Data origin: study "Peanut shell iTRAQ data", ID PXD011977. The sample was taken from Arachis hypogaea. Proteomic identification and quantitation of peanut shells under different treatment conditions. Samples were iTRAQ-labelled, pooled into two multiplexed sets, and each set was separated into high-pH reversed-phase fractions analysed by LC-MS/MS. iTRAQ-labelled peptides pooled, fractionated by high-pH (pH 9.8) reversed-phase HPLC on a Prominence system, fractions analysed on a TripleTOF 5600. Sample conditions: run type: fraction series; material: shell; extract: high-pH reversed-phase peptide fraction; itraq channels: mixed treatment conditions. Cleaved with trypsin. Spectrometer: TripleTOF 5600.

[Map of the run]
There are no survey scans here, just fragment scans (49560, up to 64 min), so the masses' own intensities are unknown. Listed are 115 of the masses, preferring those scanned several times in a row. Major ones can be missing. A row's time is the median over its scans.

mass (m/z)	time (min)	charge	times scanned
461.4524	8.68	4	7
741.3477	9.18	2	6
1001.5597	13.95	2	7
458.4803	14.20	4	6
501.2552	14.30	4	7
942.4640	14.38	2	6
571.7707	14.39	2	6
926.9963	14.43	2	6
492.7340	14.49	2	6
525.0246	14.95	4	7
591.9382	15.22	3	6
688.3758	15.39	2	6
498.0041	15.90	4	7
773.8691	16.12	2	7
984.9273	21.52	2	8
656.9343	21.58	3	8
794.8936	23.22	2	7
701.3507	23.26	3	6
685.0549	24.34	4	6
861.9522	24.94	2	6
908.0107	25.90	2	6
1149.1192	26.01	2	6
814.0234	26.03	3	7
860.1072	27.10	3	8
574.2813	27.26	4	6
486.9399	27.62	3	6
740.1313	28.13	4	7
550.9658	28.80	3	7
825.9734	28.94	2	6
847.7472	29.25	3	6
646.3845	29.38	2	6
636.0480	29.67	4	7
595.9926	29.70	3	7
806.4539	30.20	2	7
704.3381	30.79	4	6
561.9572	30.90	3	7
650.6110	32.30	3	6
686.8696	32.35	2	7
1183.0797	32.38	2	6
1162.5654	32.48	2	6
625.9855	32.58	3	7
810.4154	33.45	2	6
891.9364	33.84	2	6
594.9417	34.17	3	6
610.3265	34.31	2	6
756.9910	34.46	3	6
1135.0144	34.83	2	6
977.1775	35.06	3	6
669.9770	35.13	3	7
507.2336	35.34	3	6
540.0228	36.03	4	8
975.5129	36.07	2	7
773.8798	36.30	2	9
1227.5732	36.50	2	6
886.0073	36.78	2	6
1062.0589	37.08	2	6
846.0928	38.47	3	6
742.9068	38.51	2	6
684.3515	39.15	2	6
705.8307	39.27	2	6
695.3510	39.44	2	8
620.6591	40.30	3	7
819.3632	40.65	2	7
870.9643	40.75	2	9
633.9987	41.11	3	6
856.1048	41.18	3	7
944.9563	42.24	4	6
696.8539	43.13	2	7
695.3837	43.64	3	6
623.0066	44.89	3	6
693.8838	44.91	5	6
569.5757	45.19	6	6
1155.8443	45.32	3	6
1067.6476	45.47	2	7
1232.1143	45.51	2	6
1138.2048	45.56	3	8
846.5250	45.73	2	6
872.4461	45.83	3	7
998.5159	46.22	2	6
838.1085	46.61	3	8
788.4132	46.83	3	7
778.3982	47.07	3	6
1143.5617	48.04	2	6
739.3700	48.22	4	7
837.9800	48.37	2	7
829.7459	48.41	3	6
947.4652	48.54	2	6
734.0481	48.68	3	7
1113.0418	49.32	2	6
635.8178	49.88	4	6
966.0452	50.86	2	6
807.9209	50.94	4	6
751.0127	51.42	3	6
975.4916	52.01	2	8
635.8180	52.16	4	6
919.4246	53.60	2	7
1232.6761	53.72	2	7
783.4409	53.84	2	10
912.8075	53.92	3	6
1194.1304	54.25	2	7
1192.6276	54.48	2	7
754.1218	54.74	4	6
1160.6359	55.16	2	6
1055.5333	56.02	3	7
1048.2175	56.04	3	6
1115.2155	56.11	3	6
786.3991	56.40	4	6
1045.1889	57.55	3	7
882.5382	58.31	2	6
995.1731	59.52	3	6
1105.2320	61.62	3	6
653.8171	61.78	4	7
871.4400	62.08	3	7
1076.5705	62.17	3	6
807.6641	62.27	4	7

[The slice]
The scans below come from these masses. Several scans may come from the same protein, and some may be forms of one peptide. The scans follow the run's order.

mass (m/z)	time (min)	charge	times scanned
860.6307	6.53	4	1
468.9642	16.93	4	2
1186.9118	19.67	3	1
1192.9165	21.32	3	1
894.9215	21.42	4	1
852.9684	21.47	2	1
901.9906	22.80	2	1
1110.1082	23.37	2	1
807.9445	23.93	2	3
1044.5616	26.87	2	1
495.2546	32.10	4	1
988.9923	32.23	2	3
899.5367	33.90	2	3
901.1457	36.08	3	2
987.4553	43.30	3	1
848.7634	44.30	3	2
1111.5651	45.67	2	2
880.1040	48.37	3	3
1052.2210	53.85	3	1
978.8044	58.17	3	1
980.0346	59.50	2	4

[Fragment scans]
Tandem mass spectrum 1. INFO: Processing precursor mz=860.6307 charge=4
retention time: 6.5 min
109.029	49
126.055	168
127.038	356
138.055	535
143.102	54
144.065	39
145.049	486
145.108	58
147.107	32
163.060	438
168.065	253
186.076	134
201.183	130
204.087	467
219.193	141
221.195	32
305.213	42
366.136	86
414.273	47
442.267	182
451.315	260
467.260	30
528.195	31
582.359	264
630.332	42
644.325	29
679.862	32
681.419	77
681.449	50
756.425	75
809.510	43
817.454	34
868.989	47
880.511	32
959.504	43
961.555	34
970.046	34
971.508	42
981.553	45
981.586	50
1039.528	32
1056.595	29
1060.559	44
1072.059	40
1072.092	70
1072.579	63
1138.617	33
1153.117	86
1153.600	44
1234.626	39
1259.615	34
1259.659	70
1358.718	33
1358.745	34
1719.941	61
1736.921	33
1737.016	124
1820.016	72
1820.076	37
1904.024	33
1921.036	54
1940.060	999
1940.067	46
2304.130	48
Fragment annotation: oxonium HexNAc fragment 138.06, oxonium HexNAc fragment 144.07, oxonium HexNAc-2H2O 168.07, oxonium HexNAc-H2O 186.08, oxonium HexNAc 204.09, cleaved tag 305.21, oxonium HexHexNAc 366.14, a1 414.27, b1 442.27, y1 451.32, oxonium Hex2HexNAc 528.20, y2 582.36, y3 681.42, b4 756.43, Y0^2+ 868.99, y5 880.51, y6 981.59, b7-NH3 1039.53, b7 1056.60, Y2^2+ 1072.09, Y2^2+ isotope 1072.58, b8-NH3 1138.62, Y3^2+ 1153.12, Y3^2+ isotope 1153.60, Y0 1737.02, Y1 1940.07
Proposed sequence: (itraq8)-HSNITAQVMK(itraq8), glycosylated (about 1703 Da of glycan, composition uncertain) - 0.90

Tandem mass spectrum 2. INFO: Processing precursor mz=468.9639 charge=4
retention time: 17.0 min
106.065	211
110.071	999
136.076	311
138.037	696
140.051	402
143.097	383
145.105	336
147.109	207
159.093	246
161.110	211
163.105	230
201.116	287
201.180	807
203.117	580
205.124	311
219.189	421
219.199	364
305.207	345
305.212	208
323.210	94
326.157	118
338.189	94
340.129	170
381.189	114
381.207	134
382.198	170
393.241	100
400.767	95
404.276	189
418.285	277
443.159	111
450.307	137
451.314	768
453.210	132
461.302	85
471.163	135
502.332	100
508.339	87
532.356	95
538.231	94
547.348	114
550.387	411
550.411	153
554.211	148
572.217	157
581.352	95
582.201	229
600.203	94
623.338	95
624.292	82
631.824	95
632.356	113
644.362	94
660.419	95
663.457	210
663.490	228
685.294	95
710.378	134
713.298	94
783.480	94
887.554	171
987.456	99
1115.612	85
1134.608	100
Fragment annotation: no assignments
Proposed sequence: no reliable match

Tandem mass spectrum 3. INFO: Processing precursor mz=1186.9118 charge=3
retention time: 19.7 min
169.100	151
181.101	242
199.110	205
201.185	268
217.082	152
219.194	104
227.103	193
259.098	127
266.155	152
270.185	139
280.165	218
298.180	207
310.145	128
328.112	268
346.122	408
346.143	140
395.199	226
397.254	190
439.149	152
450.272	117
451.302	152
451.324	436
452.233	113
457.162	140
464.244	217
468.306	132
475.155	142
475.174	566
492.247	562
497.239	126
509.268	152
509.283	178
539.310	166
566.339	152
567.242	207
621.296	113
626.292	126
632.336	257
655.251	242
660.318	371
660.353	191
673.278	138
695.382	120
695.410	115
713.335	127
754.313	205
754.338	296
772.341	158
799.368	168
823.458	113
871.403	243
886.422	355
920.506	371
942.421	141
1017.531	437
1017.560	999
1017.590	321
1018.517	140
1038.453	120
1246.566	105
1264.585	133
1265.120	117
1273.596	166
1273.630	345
Fragment annotation: internal AP 169.10, internal PT-H2O 181.10, internal PT 199.11, b2 217.08, internal EP 227.10, internal EE 259.10, internal APP 266.16, internal VVA 270.19, internal PTV-H2O 280.17, internal PTV 298.18, b3-H2O 328.11, b3 346.12, internal PAPE 395.20, y1 451.32, y5-NH3^2+ 452.23, b4-H2O 457.16, b4 475.17, internal PPAPE 492.25, y6^2+ 509.28, y2 566.34, internal PPQED 567.24, internal PEPAPE 621.30, b6-H2O 655.25, b6 673.28, y3 695.38, b7-H2O 754.31, b7 772.34, y4 823.46, b8 871.40, y13-H2O^2+ 886.42, y5 920.51, b9 942.42, y6 1017.56, y21-H2O^2+ 1264.59, y21-NH3^2+ 1265.12, y21^2+ 1273.63
Proposed sequence: (ac)-SSEEPTVVAAPPAPEPAPEPTTNTEPPQEDK(itraq8) - 0.90

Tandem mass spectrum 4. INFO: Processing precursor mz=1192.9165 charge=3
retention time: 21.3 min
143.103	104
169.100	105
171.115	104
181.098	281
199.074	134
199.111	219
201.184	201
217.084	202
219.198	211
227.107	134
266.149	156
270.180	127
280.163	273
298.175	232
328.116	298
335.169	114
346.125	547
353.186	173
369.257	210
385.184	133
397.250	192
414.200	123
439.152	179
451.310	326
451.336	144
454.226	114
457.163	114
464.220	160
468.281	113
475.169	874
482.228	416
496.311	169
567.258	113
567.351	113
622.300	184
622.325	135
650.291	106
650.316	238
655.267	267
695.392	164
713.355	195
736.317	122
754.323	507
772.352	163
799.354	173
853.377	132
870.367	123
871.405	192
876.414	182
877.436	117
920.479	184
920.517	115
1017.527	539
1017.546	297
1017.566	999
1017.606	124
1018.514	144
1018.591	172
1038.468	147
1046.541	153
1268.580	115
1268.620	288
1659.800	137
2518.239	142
Fragment annotation: b2-H2O 199.07, b2 217.08, internal APP 266.15, internal VVA 270.18, internal PTV-H2O 280.16, internal PTV 298.18, b3-H2O 328.12, b3 346.13, internal PPAS 353.19, internal VVVA 369.26, internal PTVV 397.25, internal PTTN 414.20, y1 451.31, b4-H2O 457.16, b4 475.17, internal PPASE 482.23, internal PTVVV 496.31, internal PTVVVA 567.35, b6-H2O 655.27, y3 695.39, b7-H2O 754.32, b7 772.35, b8-H2O 853.38, b8 871.41, y5 920.52, y6 1017.55, y21^2+ 1268.62, y21-H2O 2518.24
Proposed sequence: (ac)-SSEEPTVVVAPPASEPAPEPTTNTEPPQEDK(itraq8) - 0.90

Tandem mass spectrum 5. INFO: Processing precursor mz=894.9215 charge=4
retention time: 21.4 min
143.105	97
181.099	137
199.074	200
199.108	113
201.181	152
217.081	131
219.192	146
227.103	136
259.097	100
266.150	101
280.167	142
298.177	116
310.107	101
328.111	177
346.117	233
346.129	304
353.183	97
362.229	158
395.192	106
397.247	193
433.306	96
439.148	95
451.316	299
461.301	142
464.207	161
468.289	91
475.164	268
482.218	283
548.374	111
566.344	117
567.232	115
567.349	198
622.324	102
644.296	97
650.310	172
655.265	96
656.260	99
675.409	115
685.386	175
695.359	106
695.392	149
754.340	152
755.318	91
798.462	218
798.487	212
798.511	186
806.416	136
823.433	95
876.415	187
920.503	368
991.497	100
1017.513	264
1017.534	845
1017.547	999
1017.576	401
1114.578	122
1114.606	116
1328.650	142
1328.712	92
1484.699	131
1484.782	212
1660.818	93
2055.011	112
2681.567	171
Same neutral mass as scan 4, at another charge and at about the same time. The peaks in common include scan 4's b2, b4, y1, y3, y5 and y6.
Fragment annotation: b2-H2O 199.07, b2 217.08, internal APP 266.15, internal PTV-H2O 280.17, internal PTV 298.18, b3-H2O 328.11, internal PPAS 353.18, internal EPAP 395.19, internal PTVV 397.25, y1-H2O 433.31, y1 451.32, b4 475.16, internal PPASE 482.22, y2 566.34, internal PPQED 567.23, internal PTVVVA 567.35, y3 695.39, y4-NH3 806.42, y4 823.43, y5 920.50, y6 1017.55, y12 1660.82, y16 2055.01
Proposed sequence: (ac)-SSEEPTVVVAPPASEPAPEPTTNTEPPQEDK(itraq8) - 0.90

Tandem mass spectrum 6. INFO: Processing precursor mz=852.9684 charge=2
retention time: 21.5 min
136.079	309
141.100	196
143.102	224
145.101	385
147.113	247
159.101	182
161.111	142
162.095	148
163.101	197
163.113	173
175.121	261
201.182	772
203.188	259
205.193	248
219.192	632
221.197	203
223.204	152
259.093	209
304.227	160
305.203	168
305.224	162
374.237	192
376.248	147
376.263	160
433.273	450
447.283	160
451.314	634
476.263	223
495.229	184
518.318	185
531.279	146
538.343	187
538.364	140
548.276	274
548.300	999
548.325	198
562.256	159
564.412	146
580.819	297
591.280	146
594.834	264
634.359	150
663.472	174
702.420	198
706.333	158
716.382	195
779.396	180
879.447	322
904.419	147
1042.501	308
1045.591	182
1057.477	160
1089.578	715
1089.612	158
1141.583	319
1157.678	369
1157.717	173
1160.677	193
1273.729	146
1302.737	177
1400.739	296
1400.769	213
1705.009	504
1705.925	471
Fragment annotation: b1 433.27, y1 451.31, internal PAYY 495.23, b2-NH3 531.28, b2 548.30, y2 564.41, y3 663.47, b4 716.38, b5 879.45, b6 1042.50, b7 1141.58, y7 1157.68
Proposed sequence: (itraq8)-QDPAYYVLK(itraq8) - 0.99

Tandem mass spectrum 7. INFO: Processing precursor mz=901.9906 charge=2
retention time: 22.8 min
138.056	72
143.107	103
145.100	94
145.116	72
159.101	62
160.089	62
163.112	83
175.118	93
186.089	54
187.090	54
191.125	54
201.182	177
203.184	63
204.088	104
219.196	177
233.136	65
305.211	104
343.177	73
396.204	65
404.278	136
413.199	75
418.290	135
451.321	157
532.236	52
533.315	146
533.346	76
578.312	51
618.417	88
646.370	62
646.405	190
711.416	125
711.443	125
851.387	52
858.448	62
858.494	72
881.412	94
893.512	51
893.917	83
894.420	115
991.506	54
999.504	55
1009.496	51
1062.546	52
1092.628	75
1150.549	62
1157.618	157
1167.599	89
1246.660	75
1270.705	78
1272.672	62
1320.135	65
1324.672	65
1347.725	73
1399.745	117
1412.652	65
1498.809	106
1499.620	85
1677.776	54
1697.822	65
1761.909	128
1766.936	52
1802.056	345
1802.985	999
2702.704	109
Fragment annotation: cleaved tag 305.21, b1 404.28, y1 451.32, b2 533.32, a3 618.42, b3 646.41, y3 711.44, b5 858.49, parent-NH3^2+ 893.51, b7 1092.63, y7 1157.62, y8 1270.71, y9 1399.75
Proposed sequence: (itraq8)-VELPDAYPYK(itraq8) - 0.99

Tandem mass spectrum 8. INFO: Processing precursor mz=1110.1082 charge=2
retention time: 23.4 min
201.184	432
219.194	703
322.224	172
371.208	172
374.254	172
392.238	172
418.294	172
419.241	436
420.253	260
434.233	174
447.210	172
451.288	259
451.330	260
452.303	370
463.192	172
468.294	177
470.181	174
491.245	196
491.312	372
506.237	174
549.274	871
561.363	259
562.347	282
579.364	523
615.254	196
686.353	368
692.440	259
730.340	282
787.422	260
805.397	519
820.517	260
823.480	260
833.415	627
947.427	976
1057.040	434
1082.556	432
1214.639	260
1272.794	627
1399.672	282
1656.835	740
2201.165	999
Fragment annotation: a1 392.24, b1 420.25, y1 451.33, b2 549.27, y2-H2O 561.36, y2-NH3 562.35, y2 579.36, b3 686.35, y3 692.44, y4 820.52, b4 833.42, b5 947.43, y8 1272.79, b9 1399.67
Proposed sequence: (itraq8)-DEHFNPLLEQIQK(itraq8) - 0.99

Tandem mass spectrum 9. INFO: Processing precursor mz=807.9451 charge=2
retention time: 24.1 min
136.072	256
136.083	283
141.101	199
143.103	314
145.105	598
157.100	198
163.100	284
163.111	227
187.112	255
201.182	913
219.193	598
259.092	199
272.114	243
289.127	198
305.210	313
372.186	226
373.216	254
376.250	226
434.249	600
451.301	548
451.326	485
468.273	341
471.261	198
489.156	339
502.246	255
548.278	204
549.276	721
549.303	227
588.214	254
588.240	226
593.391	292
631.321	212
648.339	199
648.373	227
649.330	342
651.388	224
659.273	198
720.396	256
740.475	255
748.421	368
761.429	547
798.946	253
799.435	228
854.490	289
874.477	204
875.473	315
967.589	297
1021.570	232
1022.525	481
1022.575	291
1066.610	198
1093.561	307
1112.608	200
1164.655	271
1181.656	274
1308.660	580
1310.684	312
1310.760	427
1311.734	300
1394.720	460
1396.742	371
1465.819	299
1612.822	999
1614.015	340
Fragment annotation: cleaved tag 305.21, b1 434.25, y1 451.33, b2 549.28, y3 593.39, b3 648.34, y4 740.48, b4 761.43, parent-H2O^2+ 798.95, parent-NH3^2+ 799.44, y5 854.49, b5 875.47, y6 967.59, b6 1022.53, y7 1066.61, b7 1093.56, b8 1164.66, y8 1181.66
Proposed sequence: (itraq8)-EDVLNFAAK(itraq8) - 0.99

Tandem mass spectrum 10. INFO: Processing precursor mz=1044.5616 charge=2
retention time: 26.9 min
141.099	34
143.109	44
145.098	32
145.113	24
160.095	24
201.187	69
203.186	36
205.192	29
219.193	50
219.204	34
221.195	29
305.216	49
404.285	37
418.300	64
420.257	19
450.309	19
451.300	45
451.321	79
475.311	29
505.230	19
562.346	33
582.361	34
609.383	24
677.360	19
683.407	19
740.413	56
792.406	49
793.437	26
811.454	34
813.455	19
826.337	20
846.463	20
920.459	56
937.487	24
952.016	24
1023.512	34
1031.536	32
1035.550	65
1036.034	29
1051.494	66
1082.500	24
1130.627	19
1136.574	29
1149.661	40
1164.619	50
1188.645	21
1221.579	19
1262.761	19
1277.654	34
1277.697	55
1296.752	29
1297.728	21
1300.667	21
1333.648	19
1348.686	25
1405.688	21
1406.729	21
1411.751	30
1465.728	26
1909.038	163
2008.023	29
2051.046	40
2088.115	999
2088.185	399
Fragment annotation: cleaved tag 305.22, b1 418.30, y1 451.32, b2 475.31, b3 562.35, y2 582.36, b4 677.36, y3 683.41, y4 740.41, b5 792.41, y5-H2O 793.44, y5 811.45, b6 920.46, a7 1023.51, parent-H2O^2+ 1035.55, parent-NH3^2+ 1036.03, b7 1051.49, a8 1136.57, b8 1164.62, b9 1277.65, y9 1296.75, b10 1348.69, b11 1405.69, y10 1411.75, parent 2088.12
Proposed sequence: (itraq8)-LGSDDQMIIAGTMK(itraq8) - 0.99

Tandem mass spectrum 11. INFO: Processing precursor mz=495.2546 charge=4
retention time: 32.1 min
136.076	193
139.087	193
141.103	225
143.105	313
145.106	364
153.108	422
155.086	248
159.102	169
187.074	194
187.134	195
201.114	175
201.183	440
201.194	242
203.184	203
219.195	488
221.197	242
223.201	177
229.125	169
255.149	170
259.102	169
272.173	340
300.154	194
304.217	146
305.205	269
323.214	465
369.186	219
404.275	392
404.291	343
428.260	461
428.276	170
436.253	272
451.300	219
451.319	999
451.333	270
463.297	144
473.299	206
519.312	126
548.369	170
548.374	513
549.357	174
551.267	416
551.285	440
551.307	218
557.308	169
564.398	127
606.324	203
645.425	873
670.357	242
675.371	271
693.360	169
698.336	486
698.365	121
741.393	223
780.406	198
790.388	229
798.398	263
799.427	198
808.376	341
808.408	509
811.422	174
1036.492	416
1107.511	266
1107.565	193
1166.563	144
Fragment annotation: y2-NH3 255.15, y2 272.17, y4 428.26, b1 436.25, b2 551.29, y5 557.31, a3 670.36, b3 698.34, y7 741.39, y8-H2O 780.41, y8 798.40, b4 811.42, y12 1166.56
Proposed sequence: (itraq8)-MDFIPGVDGPSEGVPR with an M+1 precursor - 0.99

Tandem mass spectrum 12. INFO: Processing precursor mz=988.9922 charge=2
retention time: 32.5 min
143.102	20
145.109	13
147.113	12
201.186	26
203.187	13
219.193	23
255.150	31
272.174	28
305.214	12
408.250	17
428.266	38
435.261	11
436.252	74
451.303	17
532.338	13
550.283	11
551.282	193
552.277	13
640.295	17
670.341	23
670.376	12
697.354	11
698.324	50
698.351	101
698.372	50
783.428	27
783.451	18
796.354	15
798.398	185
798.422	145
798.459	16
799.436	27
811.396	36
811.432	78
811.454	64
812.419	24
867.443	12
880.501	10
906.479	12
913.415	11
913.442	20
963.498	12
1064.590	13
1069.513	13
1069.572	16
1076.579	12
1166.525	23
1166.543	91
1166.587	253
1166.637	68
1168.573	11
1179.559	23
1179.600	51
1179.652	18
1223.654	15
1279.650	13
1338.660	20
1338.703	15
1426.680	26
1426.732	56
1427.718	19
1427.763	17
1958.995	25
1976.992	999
Fragment annotation: y2-NH3 255.15, y2 272.17, cleaved tag 305.21, a1 408.25, y4 428.27, b1 436.25, b2 551.28, b2 isotope 552.28, a3 670.34, b3 698.35, a4 783.45, y8 798.42, y8 isotope 799.44, b4 811.43, y9 913.44, b7 1064.59, y11 1069.51, y12 1166.59, b8 1179.60, y13 1279.65, y14 1426.73, y14 isotope 1427.72, parent 1976.99
Proposed sequence: (itraq8)-MDFIPGVDGPSEGVPR - 0.99

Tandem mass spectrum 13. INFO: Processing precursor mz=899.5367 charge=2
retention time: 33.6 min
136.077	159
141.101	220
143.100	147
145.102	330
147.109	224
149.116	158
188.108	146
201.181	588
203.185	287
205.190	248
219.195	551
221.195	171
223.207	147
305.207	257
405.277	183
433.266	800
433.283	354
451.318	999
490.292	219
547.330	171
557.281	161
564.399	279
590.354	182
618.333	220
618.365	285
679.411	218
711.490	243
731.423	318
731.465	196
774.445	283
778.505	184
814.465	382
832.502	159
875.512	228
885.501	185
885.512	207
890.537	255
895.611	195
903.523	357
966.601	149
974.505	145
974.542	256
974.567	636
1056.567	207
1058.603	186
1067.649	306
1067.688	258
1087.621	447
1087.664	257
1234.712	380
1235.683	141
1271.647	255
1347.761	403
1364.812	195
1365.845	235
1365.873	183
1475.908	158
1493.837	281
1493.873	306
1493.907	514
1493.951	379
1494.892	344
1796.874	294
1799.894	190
Fragment annotation: a1 405.28, b1 433.27, y1 451.32, b2 490.29, b3 547.33, y2 564.40, a4 590.35, b4 618.37, y3 711.49, b5 731.42, b6-H2O 814.47, b6 832.50, b7-H2O 885.51, parent-H2O^2+ 890.54, y5 895.61, b7 903.52, y6 966.60, b8 974.57, y7 1067.69, b9 1087.62, b10 1234.71, b11 1347.76, y11 1365.85
Proposed sequence: (itraq8)-QGGAITAALFLK(itraq8) - 0.99

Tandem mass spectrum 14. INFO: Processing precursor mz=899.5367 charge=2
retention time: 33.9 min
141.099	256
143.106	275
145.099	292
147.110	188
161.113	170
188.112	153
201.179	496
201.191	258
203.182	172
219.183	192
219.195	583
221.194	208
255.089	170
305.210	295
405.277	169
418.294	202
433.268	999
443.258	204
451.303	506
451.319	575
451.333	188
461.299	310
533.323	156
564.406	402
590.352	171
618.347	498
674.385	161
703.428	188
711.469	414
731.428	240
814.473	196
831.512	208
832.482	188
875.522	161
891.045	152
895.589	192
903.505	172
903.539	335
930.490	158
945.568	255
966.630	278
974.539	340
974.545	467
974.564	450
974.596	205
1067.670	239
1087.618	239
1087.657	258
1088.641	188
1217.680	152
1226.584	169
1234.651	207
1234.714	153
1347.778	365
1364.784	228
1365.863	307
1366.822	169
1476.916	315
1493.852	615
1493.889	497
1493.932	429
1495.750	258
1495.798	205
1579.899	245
The same precursor as scan 13 and at about the same time. The peaks in common include that scan's b7, b8, b10, b11, y1, y2, y7 and y11.
Fragment annotation: cleaved tag 305.21, a1 405.28, b1 433.27, y1 451.32, y2 564.41, a4 590.35, b4 618.35, y3 711.47, b5 731.43, b6-H2O 814.47, b6 832.48, a7 875.52, parent-NH3^2+ 891.05, y5 895.59, b7 903.51, y6 966.63, b8 974.56, y7 1067.67, b9 1087.66, b10-NH3 1217.68, b10 1234.71, b11 1347.78, y11 1365.86
Proposed sequence: (itraq8)-QGGAITAALFLK(itraq8) - 0.99

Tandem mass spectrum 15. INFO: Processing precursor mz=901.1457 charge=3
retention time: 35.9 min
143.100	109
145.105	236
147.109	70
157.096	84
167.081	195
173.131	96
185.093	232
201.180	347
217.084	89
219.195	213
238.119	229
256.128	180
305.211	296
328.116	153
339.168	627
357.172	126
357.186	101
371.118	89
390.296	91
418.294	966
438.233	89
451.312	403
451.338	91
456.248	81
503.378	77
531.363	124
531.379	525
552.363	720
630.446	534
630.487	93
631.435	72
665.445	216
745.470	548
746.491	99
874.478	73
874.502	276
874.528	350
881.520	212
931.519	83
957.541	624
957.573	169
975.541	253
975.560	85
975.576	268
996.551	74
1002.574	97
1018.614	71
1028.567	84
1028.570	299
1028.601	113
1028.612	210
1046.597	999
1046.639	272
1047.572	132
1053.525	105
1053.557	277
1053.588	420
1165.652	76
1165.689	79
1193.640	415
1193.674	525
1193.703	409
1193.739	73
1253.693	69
Fragment annotation: internal VG 157.10, internal PS-H2O 167.08, internal PS 185.09, internal SE 217.08, internal PSA-H2O 238.12, internal PSA 256.13, cleaved tag 305.21, internal PSAT 357.17, a1 390.30, b1 418.29, y1 451.31, internal PSATV 456.25, a2 503.38, b2 531.38, y2 552.36, b3 630.45, y3 665.45, b4 745.47, b5 874.53, y5 881.52, b6-H2O 957.54, b6 975.56, y6 996.55, a7 1018.61, b7-H2O 1028.60, b7 1046.60, b8 1193.67, y9 1253.69
Proposed sequence: (itraq8)-ILVDETAFPSATVGDSEITK(itraq8) - 0.99

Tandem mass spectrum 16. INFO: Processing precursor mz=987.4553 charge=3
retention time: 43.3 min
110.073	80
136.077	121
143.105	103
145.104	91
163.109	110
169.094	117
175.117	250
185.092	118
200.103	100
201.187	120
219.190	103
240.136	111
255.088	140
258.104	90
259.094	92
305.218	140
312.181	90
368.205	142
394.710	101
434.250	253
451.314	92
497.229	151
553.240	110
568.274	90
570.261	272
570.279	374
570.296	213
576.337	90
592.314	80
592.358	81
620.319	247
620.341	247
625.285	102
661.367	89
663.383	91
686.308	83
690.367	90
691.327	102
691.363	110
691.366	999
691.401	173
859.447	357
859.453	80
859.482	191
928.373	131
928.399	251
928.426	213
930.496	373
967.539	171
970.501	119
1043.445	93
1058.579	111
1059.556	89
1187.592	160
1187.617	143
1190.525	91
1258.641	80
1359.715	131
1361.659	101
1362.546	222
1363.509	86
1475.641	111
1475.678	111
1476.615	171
Fragment annotation: imm. H 110.07, internal AP 169.09, y1 175.12, internal AQ 200.10, internal APA 240.14, internal QE 258.10, cleaved tag 305.22, y2 312.18, b1 434.25, internal PAAQE 497.23, y5-NH3 553.24, internal PAAQEA 568.27, y5 570.28, a2 592.36, b2 620.34, a3 663.38, b3 691.37, b5 859.45, y8 928.40, b6 930.50, y9 1043.45, b7 1058.58, b8 1187.59, y10 1190.53, b9 1258.64, y12 1362.55, y13 1475.64
Proposed sequence: (itraq8)-EWAPAAQEAQVIGDFN(deam)GWDGSNHR - 0.98

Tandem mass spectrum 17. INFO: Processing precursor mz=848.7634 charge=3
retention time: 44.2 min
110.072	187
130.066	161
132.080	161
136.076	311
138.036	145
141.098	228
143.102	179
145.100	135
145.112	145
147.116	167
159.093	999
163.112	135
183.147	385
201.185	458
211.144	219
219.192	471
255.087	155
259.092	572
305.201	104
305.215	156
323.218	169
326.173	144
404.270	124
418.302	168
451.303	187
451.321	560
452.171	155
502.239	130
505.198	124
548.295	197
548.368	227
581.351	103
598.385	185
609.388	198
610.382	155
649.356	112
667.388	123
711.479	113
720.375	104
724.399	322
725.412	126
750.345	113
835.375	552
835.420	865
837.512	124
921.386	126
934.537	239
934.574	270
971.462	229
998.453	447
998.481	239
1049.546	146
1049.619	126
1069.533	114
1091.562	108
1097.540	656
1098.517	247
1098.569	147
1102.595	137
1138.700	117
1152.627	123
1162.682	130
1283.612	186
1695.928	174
Fragment annotation: imm. Y 136.08, imm. W 159.09, y3^2+ 305.20, cleaved tag 305.22, internal LDP 326.17, y1 451.32, b2 548.30, y3 609.39, y3 isotope 610.38, b3 649.36, b4 720.38, y4 724.40, y4 isotope 725.41, b5 835.42, y5 837.51, y6 934.54, b6 998.48, y7 1049.55, a7 1069.53, b7 1097.54, y8 1162.68, b8 1283.61
Proposed sequence: (itraq8)-QDTADYVWVLDPIDGTK(itraq8) - 0.99

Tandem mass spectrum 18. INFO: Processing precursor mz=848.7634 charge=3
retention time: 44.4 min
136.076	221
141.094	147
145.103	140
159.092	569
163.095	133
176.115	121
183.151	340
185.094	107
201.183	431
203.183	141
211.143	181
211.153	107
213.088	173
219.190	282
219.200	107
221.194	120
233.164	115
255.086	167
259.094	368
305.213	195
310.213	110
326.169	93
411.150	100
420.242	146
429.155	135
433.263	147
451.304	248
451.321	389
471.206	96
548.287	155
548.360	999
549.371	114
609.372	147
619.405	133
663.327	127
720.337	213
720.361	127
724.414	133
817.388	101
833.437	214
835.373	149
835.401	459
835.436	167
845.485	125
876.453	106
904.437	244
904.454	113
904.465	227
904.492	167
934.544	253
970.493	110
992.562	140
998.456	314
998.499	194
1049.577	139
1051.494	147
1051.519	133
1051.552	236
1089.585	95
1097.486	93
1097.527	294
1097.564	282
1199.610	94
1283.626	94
The same precursor as scan 17 and at about the same time. The peaks in common include scan 17's b2, b4, b7, b8, y1, y4 and y6.
Fragment annotation: imm. Y 136.08, imm. W 159.09, cleaved tag 305.21, internal LDP 326.17, b1 433.26, y1 451.32, b2 548.29, y3 609.37, b4 720.36, y4 724.41, b5-H2O 817.39, b5 835.40, y13-NH3^2+ 904.47, y6 934.54, b6 998.46, y7 1049.58, b7 1097.53, b8 1283.63
Proposed sequence: (itraq8)-QDTADYVWVLDPIDGTK(itraq8) - 0.99

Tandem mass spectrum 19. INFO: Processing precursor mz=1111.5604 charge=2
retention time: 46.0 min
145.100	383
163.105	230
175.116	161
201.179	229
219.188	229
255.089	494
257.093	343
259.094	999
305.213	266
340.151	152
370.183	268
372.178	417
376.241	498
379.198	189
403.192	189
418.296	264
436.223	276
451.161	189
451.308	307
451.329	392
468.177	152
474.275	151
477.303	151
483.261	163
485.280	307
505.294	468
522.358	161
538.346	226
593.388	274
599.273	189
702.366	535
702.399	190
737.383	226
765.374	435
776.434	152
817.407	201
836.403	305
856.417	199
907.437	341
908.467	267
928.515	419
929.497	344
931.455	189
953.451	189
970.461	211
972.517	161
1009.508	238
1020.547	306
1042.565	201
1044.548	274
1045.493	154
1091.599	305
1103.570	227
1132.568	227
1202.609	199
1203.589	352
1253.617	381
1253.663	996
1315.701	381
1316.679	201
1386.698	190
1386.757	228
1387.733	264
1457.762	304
Fragment annotation: y1 175.12, cleaved tag 305.21, internal ELE 372.18, b1 376.24, y4 474.28, a2 477.30, b2 505.29, y6 702.37, a4 737.38, b4 765.37, y7 817.41, b5 836.40, b6 907.44, y8 931.46, b7 1020.55, y9 1044.55, b8 1091.60, y11 1202.61, y12 1315.70, y13 1386.70, b11-H2O 1387.73, y14 1457.76
Proposed sequence: (itraq8)-AEMEAALASLNDVELEGR - 0.99

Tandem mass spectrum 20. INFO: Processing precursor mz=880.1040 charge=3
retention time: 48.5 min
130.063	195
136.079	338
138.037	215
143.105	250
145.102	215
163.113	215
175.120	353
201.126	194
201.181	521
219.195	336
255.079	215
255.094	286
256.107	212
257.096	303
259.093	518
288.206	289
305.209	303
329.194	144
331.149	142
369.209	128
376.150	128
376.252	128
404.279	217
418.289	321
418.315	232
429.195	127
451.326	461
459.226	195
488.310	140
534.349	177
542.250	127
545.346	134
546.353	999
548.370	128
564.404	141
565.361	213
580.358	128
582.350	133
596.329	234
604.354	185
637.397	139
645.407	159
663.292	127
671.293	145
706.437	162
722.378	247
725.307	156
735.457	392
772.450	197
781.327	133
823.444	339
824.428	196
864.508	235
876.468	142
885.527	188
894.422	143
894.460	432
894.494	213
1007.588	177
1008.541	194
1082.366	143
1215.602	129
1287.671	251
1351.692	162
Fragment annotation: y1 175.12, y2 288.21, cleaved tag 305.21, b1 418.29, internal PELSD 542.25, b2 546.35, internal PELSDE 671.29, y6 722.38, b4 772.45, y7 823.44, y8-H2O 876.47, b5 885.53, y8 894.46, y9 1007.59, b9 1287.67, y12 1351.69
Proposed sequence: (itraq8)-IQPELSDEASEQIATAYAELR - 0.99

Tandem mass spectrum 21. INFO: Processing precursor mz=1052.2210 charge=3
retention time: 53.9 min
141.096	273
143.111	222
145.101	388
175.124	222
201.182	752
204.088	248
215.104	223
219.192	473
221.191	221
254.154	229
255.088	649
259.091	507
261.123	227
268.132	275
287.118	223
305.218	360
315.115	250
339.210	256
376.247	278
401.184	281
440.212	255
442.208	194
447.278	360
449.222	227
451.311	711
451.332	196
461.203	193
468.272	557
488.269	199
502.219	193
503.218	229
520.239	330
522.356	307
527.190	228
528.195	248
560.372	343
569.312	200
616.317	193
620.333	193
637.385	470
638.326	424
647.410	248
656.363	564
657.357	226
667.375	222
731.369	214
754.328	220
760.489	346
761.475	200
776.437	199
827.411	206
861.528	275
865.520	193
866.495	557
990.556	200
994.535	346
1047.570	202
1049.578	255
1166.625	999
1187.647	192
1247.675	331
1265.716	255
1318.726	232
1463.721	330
Fragment annotation: b1 376.25, b2 447.28, y1 451.31, b3 560.37, b4 647.41, y3 667.38, b5 760.49, b6 861.53, b8 1047.57, y8 1166.63, b12 1463.72
Proposed sequence: (itraq8)-AAISLTADVDSDIGELIPVSSESEK(itraq8) - 0.90

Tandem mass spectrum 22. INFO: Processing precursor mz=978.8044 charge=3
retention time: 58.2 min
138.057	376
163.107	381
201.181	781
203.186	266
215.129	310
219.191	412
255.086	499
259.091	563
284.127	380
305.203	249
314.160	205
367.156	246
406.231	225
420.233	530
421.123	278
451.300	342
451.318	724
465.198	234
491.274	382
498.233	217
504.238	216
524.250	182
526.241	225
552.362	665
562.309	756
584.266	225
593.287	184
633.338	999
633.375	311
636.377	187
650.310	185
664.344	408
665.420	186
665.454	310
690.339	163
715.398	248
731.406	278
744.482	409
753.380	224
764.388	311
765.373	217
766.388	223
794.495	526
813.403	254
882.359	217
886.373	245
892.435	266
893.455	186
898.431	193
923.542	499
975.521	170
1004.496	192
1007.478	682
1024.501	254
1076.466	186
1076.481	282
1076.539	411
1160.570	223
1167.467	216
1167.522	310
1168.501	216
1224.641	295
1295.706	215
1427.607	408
Fragment annotation: b1 420.23, internal C(cam)ME 421.12, y1 451.32, b2 491.27, y2 552.36, b3 562.31, b4 633.34, y3 665.45, b5 764.39, y4 794.50, b6 892.44, y5 923.54, b7 1007.48, b8 1167.52, y8 1224.64, y9 1295.71, b10 1427.61
Proposed sequence: (itraq8)-DAAAMQDC(cam)MEVLADSVEELTK(itraq8) - 0.99

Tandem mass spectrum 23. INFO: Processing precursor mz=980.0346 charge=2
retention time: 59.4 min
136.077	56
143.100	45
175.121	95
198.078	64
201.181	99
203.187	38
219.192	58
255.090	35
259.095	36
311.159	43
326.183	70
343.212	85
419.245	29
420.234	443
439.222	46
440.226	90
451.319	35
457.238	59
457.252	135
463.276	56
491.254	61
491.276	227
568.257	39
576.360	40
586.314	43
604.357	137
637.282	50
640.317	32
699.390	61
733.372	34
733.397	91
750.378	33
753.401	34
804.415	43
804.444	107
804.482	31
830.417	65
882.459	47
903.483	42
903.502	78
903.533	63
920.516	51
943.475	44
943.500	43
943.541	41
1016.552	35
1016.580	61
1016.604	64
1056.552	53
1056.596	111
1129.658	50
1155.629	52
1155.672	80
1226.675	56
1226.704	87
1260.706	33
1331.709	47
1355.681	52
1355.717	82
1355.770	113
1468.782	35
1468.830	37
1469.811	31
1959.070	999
Fragment annotation: y1 175.12, y3-NH3 326.18, y3 343.21, b1 420.23, y4-NH3 440.23, y4 457.25, a2 463.28, b2 491.28, a3 576.36, y5 586.31, b3 604.36, y6 699.39, b4 733.40, b5 804.44, y7 830.42, b6 903.50, y8 943.50, b7 1016.60, y9 1056.60, b8 1129.66, y10 1155.67, y11 1226.70, b9 1260.71, y12 1355.72, b10-H2O 1355.77, y13 1468.83, y13 isotope 1469.81, parent 1959.07
Proposed sequence: (itraq8)-DAIEAVLLMIENPAR - 0.99

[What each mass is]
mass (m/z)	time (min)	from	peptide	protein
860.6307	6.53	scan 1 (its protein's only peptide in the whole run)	(itraq8)-HSNITAQVMK(itraq8), glycosylated (about 1703 Da of glycan, composition uncertain)	Kynurenine formamidase (A0A6B9VGW6) (rests on one peptide)
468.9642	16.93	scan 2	unknown	-
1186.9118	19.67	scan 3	(ac)-SSEEPTVVAAPPAPEPAPEPTTNTEPPQEDK(itraq8)	a variant or close relative of H15 domain-containing protein (A0A445EFE6)
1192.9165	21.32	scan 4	(ac)-SSEEPTVVVAPPASEPAPEPTTNTEPPQEDK(itraq8)	H15 domain-containing protein (A0A445EFE6)
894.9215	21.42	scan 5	(ac)-SSEEPTVVVAPPASEPAPEPTTNTEPPQEDK(itraq8)	H15 domain-containing protein (A0A445EFE6)
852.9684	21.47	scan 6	(itraq8)-QDPAYYVLK(itraq8)	UDP-glucuronate decarboxylase (A0A445E4X9)
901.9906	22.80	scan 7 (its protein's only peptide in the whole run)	(itraq8)-VELPDAYPYK(itraq8)	E2 ubiquitin-conjugating enzyme (A0A445AUK1) (rests on one peptide)
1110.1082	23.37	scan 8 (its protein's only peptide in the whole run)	(itraq8)-DEHFNPLLEQIQK(itraq8)	GOLD domain-containing protein (A0A444YFW0) (rests on one peptide)
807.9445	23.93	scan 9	(itraq8)-EDVLNFAAK(itraq8)	Dihydrolipoamide acetyltransferase component of pyruvate dehydrogenase complex (A0A445AWR5)
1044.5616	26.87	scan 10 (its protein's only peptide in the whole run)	(itraq8)-LGSDDQMIIAGTMK(itraq8)	diphthine methyl ester synthase (A0A445CCF1) (rests on one peptide)
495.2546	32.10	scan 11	(itraq8)-MDFIPGVDGPSEGVPR with an M+1 precursor	UDP-glucuronate decarboxylase (A0A445E4X9)
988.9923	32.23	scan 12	(itraq8)-MDFIPGVDGPSEGVPR	UDP-glucuronate decarboxylase (A0A445E4X9)
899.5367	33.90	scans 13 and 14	(itraq8)-QGGAITAALFLK(itraq8)	Cytosol aminopeptidase domain-containing protein (A0A445EN18)
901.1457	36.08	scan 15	(itraq8)-ILVDETAFPSATVGDSEITK(itraq8)	Dihydrolipoamide acetyltransferase component of pyruvate dehydrogenase complex (A0A445AWR5)
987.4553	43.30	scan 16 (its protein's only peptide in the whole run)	(itraq8)-EWAPAAQEAQVIGDFN(deam)GWDGSNHR	1,4-alpha-glucan-branching enzyme 1, chloroplastic/amyloplastic (A0A445BRM6) (rests on one peptide)
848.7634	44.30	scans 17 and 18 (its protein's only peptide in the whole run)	(itraq8)-QDTADYVWVLDPIDGTK(itraq8)	histidinol-phosphatase (A0A445CIB5) (rests on one peptide)
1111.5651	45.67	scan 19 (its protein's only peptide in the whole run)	(itraq8)-AEMEAALASLNDVELEGR	29 kDa ribonucleoprotein A (A0A444XCU1) (rests on one peptide)
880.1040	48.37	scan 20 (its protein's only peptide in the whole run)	(itraq8)-IQPELSDEASEQIATAYAELR	DNA replication licensing factor MCM3 (A0A445DM54) (rests on one peptide)
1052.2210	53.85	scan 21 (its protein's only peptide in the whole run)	(itraq8)-AAISLTADVDSDIGELIPVSSESEK(itraq8)	PPM-type phosphatase domain-containing protein (A0A444WZ94) (rests on one peptide)
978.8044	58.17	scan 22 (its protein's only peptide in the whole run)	(itraq8)-DAAAMQDC(cam)MEVLADSVEELTK(itraq8)	pectinesterase (A0A445E1U0) (rests on one peptide)
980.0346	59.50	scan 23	(itraq8)-DAIEAVLLMIENPAR	a variant or close relative of UDP-glucuronate decarboxylase (A0A445E4X9)

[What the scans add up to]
- Scans 3, 4 and 5: 2 peptides of H15 domain-containing protein (Ahy_A02g008888, A0A445EFE6) or of its close relatives.
- Scans 6, 11, 12 and 23: 3 peptides of UDP-glucuronate decarboxylase (Ahy_A03g016988, A0A445E4X9) or of its close relatives.
- Scans 9 and 15: 2 peptides of Dihydrolipoamide acetyltransferase component of pyruvate dehydrogenase complex (Ahy_B01g055632, A0A445AWR5). These scans cover residues 154-173 and 245-253 of its 521 residues.